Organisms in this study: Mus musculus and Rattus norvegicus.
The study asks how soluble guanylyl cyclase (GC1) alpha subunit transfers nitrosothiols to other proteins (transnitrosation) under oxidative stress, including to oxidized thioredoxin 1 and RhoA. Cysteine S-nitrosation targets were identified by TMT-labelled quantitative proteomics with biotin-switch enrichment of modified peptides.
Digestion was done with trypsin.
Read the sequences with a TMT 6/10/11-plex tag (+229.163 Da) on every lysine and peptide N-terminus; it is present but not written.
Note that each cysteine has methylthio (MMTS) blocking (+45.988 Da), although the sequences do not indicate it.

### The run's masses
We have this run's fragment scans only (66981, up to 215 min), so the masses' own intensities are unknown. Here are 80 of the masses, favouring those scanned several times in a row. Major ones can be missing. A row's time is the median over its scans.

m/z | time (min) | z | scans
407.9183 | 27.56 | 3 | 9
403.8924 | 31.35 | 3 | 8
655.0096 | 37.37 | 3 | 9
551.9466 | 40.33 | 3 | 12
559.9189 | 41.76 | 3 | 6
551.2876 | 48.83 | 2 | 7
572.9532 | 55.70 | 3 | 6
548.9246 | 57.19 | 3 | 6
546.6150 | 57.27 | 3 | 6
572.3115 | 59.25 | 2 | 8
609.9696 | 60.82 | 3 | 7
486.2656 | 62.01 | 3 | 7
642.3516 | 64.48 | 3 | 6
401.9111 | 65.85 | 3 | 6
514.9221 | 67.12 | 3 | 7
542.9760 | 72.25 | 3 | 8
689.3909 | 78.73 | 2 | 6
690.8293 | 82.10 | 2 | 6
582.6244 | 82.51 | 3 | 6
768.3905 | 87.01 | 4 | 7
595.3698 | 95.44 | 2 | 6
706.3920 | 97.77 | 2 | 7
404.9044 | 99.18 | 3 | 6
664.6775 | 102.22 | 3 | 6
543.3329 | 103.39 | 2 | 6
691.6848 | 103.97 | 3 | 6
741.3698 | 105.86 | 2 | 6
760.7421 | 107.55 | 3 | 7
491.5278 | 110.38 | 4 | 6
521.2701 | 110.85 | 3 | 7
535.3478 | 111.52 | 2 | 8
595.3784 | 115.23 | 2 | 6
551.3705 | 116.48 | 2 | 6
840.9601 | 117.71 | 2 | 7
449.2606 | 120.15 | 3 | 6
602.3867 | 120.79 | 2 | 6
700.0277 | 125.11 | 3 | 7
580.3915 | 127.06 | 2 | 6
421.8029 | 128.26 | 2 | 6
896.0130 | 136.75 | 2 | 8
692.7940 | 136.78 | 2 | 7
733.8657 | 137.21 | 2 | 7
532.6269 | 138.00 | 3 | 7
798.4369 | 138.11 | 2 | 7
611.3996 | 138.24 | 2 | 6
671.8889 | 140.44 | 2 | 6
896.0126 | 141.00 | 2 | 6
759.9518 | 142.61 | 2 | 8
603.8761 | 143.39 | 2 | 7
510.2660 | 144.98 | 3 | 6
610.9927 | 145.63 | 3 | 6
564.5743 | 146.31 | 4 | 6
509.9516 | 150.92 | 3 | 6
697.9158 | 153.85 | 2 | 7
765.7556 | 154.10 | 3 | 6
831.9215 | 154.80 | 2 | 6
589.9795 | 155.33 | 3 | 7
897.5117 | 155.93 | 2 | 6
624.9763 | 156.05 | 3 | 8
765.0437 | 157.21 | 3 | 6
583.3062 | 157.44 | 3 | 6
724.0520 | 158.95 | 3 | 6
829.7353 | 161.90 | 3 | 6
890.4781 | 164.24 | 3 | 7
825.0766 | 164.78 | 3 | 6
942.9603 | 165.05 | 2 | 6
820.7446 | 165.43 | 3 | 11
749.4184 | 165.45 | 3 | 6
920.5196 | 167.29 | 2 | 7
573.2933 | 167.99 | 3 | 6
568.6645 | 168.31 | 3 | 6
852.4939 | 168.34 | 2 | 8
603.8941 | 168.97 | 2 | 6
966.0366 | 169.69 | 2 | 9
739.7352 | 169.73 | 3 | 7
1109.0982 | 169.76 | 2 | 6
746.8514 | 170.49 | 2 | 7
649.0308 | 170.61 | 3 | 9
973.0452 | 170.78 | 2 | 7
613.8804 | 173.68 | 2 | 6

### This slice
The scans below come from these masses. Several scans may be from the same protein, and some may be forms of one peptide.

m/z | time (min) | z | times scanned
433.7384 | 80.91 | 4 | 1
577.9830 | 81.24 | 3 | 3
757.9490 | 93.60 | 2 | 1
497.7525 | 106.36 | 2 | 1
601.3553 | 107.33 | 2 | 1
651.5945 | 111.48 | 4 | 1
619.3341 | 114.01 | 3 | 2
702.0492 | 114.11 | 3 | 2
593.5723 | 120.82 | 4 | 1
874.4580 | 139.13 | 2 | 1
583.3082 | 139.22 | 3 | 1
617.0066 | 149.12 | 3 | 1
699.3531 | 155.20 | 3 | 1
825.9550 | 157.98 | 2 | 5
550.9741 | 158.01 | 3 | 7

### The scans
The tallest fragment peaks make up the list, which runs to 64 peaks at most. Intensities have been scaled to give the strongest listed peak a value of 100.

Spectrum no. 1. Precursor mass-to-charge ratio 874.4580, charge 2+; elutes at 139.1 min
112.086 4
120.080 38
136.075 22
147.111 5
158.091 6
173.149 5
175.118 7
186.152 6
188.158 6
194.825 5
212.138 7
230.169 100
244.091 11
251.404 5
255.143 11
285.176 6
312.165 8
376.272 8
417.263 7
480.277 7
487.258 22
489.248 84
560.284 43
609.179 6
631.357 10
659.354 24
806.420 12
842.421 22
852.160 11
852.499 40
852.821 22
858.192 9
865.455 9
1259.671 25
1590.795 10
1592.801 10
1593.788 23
Explained peaks:
cleaved tag	230.169
b3	489.248
b4	560.284
imm. F	120.080
y12	1259.671
b5	659.354
y5	487.258
b6	806.420
y2-NH3	255.143
internal NE	244.091
a5	631.357
parent-H2O 2+	865.455
y3-NH3	312.165
y1	175.118
y1-NH3	158.091
imm. R-NH3	112.086
Assignment: SGDAVFLVNEGTGPR (high, 90%)
From: 4-hydroxyphenylpyruvate dioxygenase-like protein (Hpdl, Q5XIH9, Rattus norvegicus)

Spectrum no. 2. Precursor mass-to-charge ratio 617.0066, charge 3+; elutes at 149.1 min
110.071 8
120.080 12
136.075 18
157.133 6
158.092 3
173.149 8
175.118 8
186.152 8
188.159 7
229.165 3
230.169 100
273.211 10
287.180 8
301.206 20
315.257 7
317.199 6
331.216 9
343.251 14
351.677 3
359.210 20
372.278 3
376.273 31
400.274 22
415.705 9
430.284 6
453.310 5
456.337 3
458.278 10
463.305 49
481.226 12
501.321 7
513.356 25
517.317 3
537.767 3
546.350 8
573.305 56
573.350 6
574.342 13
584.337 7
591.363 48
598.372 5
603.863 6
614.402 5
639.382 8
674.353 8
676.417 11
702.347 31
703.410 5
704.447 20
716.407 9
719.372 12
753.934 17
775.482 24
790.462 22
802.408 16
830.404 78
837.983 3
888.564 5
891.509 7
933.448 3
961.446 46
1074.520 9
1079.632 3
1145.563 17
Explained peaks:
cleaved tag	230.169
b5	830.404
b3	573.305
y2	463.305
y3	591.363
b6	961.446
y1	376.273
b4	702.347
y5	775.482
y4	704.447
b1	359.210
b8	1145.563
a5	802.408
b2	458.278
b7	1074.520
a1	331.216
y3-H2O 2+	287.180
a4	674.353
a2	430.284
y3-H2O	573.350
y6	888.564
a6	933.448
Assignment: EVDEQMLAIQSK (very high, 99%)
From: Tubulin beta-3 chain (Tubb3, Q4QRB4, Rattus norvegicus)

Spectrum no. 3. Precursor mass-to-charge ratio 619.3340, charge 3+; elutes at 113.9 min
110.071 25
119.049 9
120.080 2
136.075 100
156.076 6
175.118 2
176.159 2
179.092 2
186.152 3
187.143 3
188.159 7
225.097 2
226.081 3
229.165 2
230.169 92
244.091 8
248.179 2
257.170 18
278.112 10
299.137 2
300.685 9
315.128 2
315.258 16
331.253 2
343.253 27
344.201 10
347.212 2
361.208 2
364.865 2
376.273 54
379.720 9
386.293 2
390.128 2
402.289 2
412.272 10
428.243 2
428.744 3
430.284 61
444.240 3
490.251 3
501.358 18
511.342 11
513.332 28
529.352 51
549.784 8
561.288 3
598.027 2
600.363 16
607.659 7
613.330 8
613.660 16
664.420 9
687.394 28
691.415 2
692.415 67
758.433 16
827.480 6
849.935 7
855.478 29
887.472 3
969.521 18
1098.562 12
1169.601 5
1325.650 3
Explained peaks:
imm. Y	136.075
cleaved tag	230.169
b4	692.415
b2	430.284
y1	376.273
b3	529.352
b5	855.478
y4	687.394
y2	513.332
b1	343.253
imm. H	110.071
y2 2+	257.170
b6	969.521
a3	501.358
parent-NH3 3+	613.660
a1	315.258
y5	758.433
y3	600.363
b7	1098.562
b3-H2O	511.342
internal YN	278.112
b2-H2O	412.272
y4 2+	344.201
a4	664.420
y5 2+	379.720
y3 2+	300.685
internal NE	244.091
parent-H2O 3+	613.330
a5	827.480
b8	1169.601
internal NE-H2O	226.081
b10-H2O	1325.650
y6	887.472
y6 2+	444.240
internal NEA	315.128
a2	402.289
internal SH	225.097
Assignment: ISVYYNEASSHK (very high, 99%)
From: Tubulin beta-3 chain (Tubb3, Q4QRB4, Rattus norvegicus)

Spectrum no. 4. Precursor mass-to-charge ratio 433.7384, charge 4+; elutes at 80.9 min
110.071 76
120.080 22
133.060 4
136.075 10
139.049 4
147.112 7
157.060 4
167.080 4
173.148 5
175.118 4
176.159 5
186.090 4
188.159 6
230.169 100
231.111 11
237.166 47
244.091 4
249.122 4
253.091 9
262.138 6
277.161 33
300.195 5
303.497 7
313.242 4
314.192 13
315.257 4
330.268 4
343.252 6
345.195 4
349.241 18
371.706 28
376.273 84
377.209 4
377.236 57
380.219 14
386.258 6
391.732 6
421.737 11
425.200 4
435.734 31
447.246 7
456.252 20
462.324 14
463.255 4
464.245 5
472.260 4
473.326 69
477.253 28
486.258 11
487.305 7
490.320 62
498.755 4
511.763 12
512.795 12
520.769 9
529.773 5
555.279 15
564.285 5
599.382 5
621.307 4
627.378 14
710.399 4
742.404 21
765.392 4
Explained peaks:
cleaved tag	230.169
y1	376.273
imm. H	110.071
y2	473.326
b2	490.320
b1	377.236
y2 2+	237.166
b5 2+	435.734
b4 2+	371.706
b6-H2O 2+	477.253
imm. F	120.080
b4	742.404
a1	349.241
b3	627.378
a2	462.324
b3 2+	314.192
b6 2+	486.258
internal HD	253.091
b7-H2O 2+	520.769
a3	599.382
b8-H2O 2+	564.285
b7 2+	529.773
b9-H2O 2+	621.307
internal DQ	244.091
Assignment: FIHDQTSSNPK (very high, 99%)
From: Tricarboxylate transport protein, mitochondrial (Slc25a1, P32089, Rattus norvegicus)

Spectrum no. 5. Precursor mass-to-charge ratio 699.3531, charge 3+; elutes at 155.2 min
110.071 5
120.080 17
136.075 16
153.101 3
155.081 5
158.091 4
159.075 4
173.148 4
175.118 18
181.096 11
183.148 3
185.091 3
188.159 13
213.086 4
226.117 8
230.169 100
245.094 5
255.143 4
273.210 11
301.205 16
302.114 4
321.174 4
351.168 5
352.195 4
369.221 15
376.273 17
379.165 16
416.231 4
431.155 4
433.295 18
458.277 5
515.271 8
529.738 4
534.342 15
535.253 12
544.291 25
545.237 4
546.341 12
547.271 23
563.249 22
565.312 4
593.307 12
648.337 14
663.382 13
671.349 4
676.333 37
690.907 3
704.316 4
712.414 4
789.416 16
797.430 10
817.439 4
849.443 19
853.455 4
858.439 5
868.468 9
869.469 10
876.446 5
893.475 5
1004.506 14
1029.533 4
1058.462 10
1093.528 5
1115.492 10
Explained peaks:
cleaved tag	230.169
b4	544.291
y1	175.118
y3	369.221
y10	1058.462
b7	797.430
y11	1115.492
b8 iso1	869.469
b8	868.468
b2	416.231
y1-NH3	158.091
y3-NH3	352.195
y6	704.316
y10 2+	529.738
y2-NH3	255.143
Assignment: GEAGPVGAIGPAGECSVPPR (high, 90%)
From: Complement C1q tumor necrosis factor-related protein 5 (C1qtnf5, Q5FVH0, Rattus norvegicus)

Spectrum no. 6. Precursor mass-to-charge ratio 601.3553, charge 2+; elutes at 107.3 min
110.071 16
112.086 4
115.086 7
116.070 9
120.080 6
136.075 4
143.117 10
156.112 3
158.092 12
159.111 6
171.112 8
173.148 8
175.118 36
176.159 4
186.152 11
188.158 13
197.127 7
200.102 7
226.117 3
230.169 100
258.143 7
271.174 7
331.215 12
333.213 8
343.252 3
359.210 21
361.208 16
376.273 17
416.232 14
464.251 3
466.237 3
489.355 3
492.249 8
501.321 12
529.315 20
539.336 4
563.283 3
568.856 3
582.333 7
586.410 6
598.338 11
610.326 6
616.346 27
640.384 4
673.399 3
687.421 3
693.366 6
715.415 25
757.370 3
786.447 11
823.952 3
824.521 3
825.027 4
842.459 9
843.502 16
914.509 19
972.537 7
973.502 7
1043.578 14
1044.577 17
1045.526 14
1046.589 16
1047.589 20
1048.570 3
Explained peaks:
cleaved tag	230.169
y1	175.118
b4	616.346
b5	715.415
b1	359.210
b3	529.315
b7	914.509
y8	843.502
b2	416.232
y1-NH3	158.092
a3	501.321
a1	331.215
b6	786.447
b4-H2O	598.338
y2-NH3	271.174
internal GIS	258.143
imm. R-NH3	112.086
a5	687.421
y6	673.399
Assignment: EGISVAQIR (very high, 99%)
From: Transcription termination factor 2, mitochondrial (Mterf2, Q5XIE2, Rattus norvegicus)

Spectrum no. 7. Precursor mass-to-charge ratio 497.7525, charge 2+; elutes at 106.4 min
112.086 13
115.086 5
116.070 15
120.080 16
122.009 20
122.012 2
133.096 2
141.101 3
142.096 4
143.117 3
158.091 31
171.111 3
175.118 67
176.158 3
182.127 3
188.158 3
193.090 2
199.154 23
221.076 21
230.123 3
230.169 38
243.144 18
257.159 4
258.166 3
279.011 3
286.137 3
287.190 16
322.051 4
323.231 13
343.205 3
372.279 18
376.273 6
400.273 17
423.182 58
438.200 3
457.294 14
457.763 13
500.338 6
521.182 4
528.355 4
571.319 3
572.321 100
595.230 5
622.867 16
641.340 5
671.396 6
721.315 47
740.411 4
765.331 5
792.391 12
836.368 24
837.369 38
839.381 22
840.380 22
Explained peaks:
b4	572.321
y1	175.118
y3	423.182
b5	721.315
cleaved tag	230.169
y1-NH3	158.091
a2	372.279
b2	400.273
b1	287.190
b3	457.294
imm. R-NH3	112.086
y5	595.230
y2-NH3	257.159
y4-NH3	521.182
internal GDC	322.051
internal IG-CO	143.117
internal IGD	286.137
internal IG	171.111
Assignment: GIGDCVR (high, 95%)
From: Tricarboxylate transport protein, mitochondrial (Slc25a1, P32089, Rattus norvegicus)

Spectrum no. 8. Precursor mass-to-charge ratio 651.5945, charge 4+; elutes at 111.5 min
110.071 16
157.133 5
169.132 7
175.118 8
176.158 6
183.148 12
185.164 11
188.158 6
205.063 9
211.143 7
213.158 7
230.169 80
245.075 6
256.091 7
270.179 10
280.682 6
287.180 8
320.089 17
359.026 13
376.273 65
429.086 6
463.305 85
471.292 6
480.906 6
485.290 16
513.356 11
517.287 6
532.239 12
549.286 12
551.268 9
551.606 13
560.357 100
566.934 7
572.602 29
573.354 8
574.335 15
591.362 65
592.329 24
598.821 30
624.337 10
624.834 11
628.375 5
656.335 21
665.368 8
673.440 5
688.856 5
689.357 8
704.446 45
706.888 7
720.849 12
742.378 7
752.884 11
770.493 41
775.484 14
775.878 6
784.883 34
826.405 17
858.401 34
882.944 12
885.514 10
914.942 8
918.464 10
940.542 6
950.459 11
Relative to scan 2, the neutral mass is about 754.35 Da heavier. Shared peaks include that scan's y1, y2, y3, y4 and y5.
Explained peaks:
y2	463.305
cleaved tag	230.169
y3	591.362
y1	376.273
y4	704.446
b9 2+	784.883
b10 2+	858.401
b6 2+	598.821
b7 2+	656.335
y3-NH3	574.335
y5	775.484
b8 2+	720.849
b5 2+	549.286
b12 2+	950.459
y3-H2O	573.354
b11 2+	914.942
y3-H2O 2+	287.180
internal DE	245.075
b9-H2O 2+	775.878
Assignment: M[Dioxidation]SMKEVDEQM[Oxidation]LAIQSK (moderate, 65%) or MSM[Dioxidation]KEVDEQM[Oxidation]LAIQSK (very low, 25%)
Too few site-determining ions to place the modification firmly.
From: Tubulin beta-3 chain (Tubb3, Q4QRB4, Rattus norvegicus)

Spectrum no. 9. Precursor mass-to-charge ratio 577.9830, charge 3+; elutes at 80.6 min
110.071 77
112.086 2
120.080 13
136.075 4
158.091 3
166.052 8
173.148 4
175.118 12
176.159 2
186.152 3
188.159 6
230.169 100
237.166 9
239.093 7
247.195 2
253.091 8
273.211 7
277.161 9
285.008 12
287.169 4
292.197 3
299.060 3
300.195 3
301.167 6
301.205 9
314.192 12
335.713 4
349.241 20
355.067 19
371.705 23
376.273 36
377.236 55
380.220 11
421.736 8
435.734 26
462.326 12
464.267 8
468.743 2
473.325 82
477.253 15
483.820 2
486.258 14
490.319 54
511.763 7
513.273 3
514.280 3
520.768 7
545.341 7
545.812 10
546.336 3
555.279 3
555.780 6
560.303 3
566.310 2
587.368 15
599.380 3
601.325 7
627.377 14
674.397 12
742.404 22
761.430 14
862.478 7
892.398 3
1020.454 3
Same neutral mass as scan 4, at another charge and at about the same time. Recurring here: that scan's b3 2+, b4, b4 2+, b5 2+, b6 2+, y1, y2 and y2 2+.
Explained peaks:
cleaved tag	230.169
y2	473.325
imm. H	110.071
b1	377.236
b2	490.319
y1	376.273
b5 2+	435.734
b4 2+	371.705
b4	742.404
a1	349.241
b6-H2O 2+	477.253
y3	587.368
b3	627.377
y5	761.430
b6 2+	486.258
imm. F	120.080
a2	462.326
y4	674.397
b3 2+	314.192
y2 2+	237.166
internal HD	253.091
y6	862.478
b7-H2O 2+	520.768
a3	599.380
Assignment: FIHDQTSSNPK (very high, 99%)
From: Tricarboxylate transport protein, mitochondrial (Slc25a1, P32089, Rattus norvegicus)

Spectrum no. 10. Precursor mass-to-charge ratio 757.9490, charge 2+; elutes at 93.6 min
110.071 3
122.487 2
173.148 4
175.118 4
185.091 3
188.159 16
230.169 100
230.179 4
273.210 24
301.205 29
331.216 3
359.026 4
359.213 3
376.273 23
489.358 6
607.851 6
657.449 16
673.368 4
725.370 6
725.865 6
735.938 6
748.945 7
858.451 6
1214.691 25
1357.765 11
Explained peaks: nothing assigned
Assignment: unassigned

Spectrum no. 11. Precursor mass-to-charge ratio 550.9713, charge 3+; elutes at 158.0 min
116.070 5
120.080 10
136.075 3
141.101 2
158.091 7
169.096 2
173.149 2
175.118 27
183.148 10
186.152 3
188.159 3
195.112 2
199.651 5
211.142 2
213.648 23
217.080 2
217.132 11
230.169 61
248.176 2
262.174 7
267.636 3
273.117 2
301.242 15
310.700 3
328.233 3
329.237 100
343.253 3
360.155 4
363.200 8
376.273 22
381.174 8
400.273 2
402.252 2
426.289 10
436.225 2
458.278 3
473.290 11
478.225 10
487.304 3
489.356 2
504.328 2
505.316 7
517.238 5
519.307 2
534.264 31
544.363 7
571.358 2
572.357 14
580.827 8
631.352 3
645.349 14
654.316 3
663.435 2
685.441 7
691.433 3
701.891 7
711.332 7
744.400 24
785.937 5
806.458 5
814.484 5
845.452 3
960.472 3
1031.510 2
Explained peaks:
b1	329.237
cleaved tag	230.169
y4	534.264
y1	175.118
y6	744.400
a1	301.242
imm. F	120.080
internal PL-CO	183.148
internal PPPAD	478.225
b2	426.289
internal PPAD	381.174
internal PPPA	363.200
y1-NH3	158.091
y4-NH3	517.238
b6	806.458
internal PFD	360.155
y8	960.472
b5	691.433
y7	845.452
y4 2+	267.636
internal PA	169.096
internal DT	217.080
internal PL	211.142
internal PP	195.112
y9	1031.510
a5	663.435
y2-NH3	273.117
internal PA-CO	141.101
Assignment: VPPPADTPLPFDR (very high, 99%)
From: Complement C1q tumor necrosis factor-related protein 5 (C1qtnf5, Q5FVH0, Rattus norvegicus)

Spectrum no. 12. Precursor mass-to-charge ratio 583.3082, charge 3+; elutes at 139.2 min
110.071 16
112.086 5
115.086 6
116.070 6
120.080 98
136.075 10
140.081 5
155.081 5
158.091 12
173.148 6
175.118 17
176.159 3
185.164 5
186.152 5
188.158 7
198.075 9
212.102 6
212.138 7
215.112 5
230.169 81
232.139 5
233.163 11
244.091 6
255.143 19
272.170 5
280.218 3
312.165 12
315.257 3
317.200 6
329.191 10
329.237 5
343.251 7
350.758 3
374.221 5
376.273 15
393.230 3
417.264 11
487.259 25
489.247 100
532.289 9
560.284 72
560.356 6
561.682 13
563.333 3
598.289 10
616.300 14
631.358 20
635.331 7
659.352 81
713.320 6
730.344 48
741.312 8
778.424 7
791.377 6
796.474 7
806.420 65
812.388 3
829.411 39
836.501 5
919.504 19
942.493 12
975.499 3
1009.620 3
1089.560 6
Same neutral mass as scan 1, at another charge and at about the same time. The peaks in common include that scan's b3, b4, b5, b6, y1 and y5.
Explained peaks:
b3	489.247
imm. F	120.080
cleaved tag	230.169
b5	659.352
b4	560.284
b6	806.420
y7	730.344
y8	829.411
y5	487.259
a5	631.358
y2-NH3	255.143
b7	919.504
y1	175.118
y6	616.300
y1-NH3	158.091
y3-NH3	312.165
y9	942.493
y6-H2O	598.289
y3	329.191
a4	532.289
a6	778.424
y7-NH3	713.320
b1	317.200
internal NE	244.091
y10	1089.560
y2	272.170
imm. R-NH3	112.086
internal GP	155.081
b2	374.221
y8-NH3	812.388
Assignment: SGDAVFLVNEGTGPR (very high, 99%)
From: 4-hydroxyphenylpyruvate dioxygenase-like protein (Hpdl, Q5XIH9, Rattus norvegicus)

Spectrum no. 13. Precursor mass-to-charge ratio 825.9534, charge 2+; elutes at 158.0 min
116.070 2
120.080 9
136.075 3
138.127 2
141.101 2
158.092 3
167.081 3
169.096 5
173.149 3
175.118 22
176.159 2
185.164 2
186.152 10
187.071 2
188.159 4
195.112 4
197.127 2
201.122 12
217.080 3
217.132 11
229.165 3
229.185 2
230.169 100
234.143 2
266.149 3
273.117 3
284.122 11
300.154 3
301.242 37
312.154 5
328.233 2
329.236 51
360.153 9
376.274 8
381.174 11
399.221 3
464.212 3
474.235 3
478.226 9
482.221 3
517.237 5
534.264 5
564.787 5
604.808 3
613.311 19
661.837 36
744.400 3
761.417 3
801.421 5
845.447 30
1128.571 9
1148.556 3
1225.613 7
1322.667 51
Same neutral mass as scan 11, in a different charge state and at about the same time. Shared peaks include that scan's b1, y1, y4, y6 and y7.
Explained peaks:
cleaved tag	230.169
b1	329.236
y12	1322.667
a1	301.242
y12 2+	661.837
y7	845.447
y1	175.118
y11 2+	613.311
internal PAD	284.122
internal PPAD	381.174
imm. F	120.080
y10	1128.571
internal PPPAD	478.226
internal PFD	360.153
y11	1225.613
y10 2+	564.787
y4	534.264
internal PA	169.096
y4-NH3	517.237
internal PP	195.112
y2-NH3	273.117
internal PPA	266.149
internal DT	217.080
y6	744.400
internal PPADT	482.221
y1-NH3	158.092
internal AD	187.071
internal PA-CO	141.101
Assignment: VPPPADTPLPFDR (very high, 99%)
From: Complement C1q tumor necrosis factor-related protein 5 (C1qtnf5, Q5FVH0, Rattus norvegicus)

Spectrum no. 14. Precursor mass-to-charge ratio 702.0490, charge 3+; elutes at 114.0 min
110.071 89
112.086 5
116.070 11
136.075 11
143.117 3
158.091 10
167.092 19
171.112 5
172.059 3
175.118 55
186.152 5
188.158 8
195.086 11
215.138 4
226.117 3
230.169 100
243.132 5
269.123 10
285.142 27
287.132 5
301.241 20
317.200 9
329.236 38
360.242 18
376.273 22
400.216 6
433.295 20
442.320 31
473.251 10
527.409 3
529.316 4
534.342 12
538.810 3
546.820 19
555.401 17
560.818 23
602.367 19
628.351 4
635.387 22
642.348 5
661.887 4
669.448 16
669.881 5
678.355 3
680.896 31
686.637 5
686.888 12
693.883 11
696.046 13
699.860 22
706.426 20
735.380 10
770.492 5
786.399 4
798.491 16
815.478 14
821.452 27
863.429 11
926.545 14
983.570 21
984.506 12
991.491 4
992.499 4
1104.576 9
Explained peaks:
cleaved tag	230.169
imm. H	110.071
b1	329.236
b2	442.320
y6	821.452
b8 2+	560.818
y4	635.387
y1	376.273
b10 2+	699.860
b7	983.570
y2	433.295
y5	706.426
a1	301.241
internal GH-CO	167.092
b3	555.401
b5	798.491
b4	669.448
b6	926.545
parent-H2O 3+	696.046
y3	534.342
y7	984.506
imm. Y	136.075
internal GH	195.086
b11 2+	735.380
b9 2+	642.348
a5	770.492
a3	527.409
Assignment: VLLNEQGHYDATTGK (very high, 99%)
From: Complement C1q tumor necrosis factor-related protein 5 (C1qtnf5, Q5FVH0, Rattus norvegicus)

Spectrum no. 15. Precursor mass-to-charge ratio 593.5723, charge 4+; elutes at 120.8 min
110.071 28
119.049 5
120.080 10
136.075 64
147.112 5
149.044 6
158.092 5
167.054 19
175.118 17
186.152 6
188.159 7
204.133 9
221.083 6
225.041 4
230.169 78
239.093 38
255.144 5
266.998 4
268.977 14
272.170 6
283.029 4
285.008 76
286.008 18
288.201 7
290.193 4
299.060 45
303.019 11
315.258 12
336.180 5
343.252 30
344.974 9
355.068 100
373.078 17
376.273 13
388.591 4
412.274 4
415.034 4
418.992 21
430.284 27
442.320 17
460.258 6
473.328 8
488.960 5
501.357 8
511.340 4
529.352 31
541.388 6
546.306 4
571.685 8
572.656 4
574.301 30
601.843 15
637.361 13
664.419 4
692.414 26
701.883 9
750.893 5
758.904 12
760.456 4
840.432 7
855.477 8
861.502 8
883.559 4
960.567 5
Compared with scan 3, the neutral mass is about 515.28 Da heavier. Shared peaks include that scan's b1, b2, b3, b4 and b5. Moved by the same mass, divided by the ion's charge: that scan's y4 2+ to 601.843 (y8 2+ here), y5 2+ to 637.361 (y9 2+ here), y6 2+ to 701.883 (y10 2+ here).
Explained peaks:
cleaved tag	230.169
imm. Y	136.075
b3	529.352
b1	343.252
imm. H	110.071
b2	430.284
b4	692.414
y1	175.118
y8 2+	601.843
y9 2+	637.361
a1	315.258
y11 2+	758.904
y10 2+	701.883
a3	501.357
b5	855.477
y12 2+	840.432
y2	272.170
y1-NH3	158.092
y2-NH3	255.144
b2-H2O	412.274
b3-H2O	511.340
a4	664.419
Assignment: ISVYYNEASSHKYVPR (very high, 99%)
From: Tubulin beta-3 chain (Tubb3, Q4QRB4, Rattus norvegicus)

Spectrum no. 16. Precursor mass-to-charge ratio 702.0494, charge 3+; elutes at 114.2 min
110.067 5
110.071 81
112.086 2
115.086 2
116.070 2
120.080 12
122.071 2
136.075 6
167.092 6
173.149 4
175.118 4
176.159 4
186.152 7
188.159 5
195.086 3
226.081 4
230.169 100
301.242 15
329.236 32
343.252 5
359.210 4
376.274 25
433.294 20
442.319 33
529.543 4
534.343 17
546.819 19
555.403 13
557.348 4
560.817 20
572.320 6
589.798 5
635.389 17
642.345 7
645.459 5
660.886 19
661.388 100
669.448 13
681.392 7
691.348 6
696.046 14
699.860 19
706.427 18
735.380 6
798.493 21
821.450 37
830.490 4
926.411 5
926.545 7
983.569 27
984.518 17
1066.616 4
The same precursor as scan 14 and at about the same time. The peaks in common include scan 14's b11 2+, y1, y2, y3, y4, y5, y6 and y7.
Explained peaks:
cleaved tag	230.169
imm. H	110.071
y6	821.450
b2	442.319
b1	329.236
b7	983.569
y1	376.274
b5	798.493
b8 2+	560.817
y2	433.294
b10 2+	699.860
y5	706.427
y3	534.343
y4	635.389
y7	984.518
a1	301.242
parent-H2O 3+	696.046
b4	669.448
b3	555.403
b6	926.545
b9 2+	642.345
b10-NH3 2+	691.348
imm. Y	136.075
b11 2+	735.380
internal GH-CO	167.092
y9 2+	589.798
internal GH	195.086
Assignment: VLLNEQGHYDATTGK (very high, 99%)
From: Complement C1q tumor necrosis factor-related protein 5 (C1qtnf5, Q5FVH0, Rattus norvegicus)

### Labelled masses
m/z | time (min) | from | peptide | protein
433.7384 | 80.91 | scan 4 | FIHDQTSSNPK | Slc25a1
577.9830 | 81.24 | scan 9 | FIHDQTSSNPK | Slc25a1
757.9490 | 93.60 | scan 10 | unassigned | -
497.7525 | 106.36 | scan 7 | GIGDCVR | Slc25a1
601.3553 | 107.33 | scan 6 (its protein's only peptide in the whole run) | EGISVAQIR | Mterf2 (rests on one peptide)
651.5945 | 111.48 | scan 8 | M[Dioxidation]SMKEVDEQM[Oxidation]LAIQSK (site uncertain) | Tubb3
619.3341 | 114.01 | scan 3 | ISVYYNEASSHK | Tubb3
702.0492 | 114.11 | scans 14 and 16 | VLLNEQGHYDATTGK | C1qtnf5
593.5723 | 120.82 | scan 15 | ISVYYNEASSHKYVPR | Tubb3
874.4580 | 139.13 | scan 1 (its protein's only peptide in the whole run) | SGDAVFLVNEGTGPR | Hpdl (rests on one peptide)
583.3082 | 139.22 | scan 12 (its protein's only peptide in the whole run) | SGDAVFLVNEGTGPR | Hpdl (rests on one peptide)
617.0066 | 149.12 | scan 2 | EVDEQMLAIQSK | Tubb3
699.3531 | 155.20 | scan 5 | GEAGPVGAIGPAGECSVPPR | C1qtnf5
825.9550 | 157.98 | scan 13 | VPPPADTPLPFDR | C1qtnf5
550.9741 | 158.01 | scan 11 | VPPPADTPLPFDR | C1qtnf5

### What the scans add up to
- Scans 2, 3, 8 and 15: 4 peptides of Tubulin beta-3 chain (Tubb3, Q4QRB4, Rattus norvegicus). These scans cover residues 47-62 and 321-336 of its 450 residues.
- Scans 4, 7 and 9: 2 peptides of Tricarboxylate transport protein, mitochondrial (Slc25a1, P32089, Rattus norvegicus). These scans cover residues 66-72 and 150-160 of its 311 residues.
- Scans 5, 11, 13, 14 and 16: 3 peptides of Complement C1q tumor necrosis factor-related protein 5 (C1qtnf5, Q5FVH0, Rattus norvegicus). These scans cover residues 84-103 and 115-142 of its 243 residues.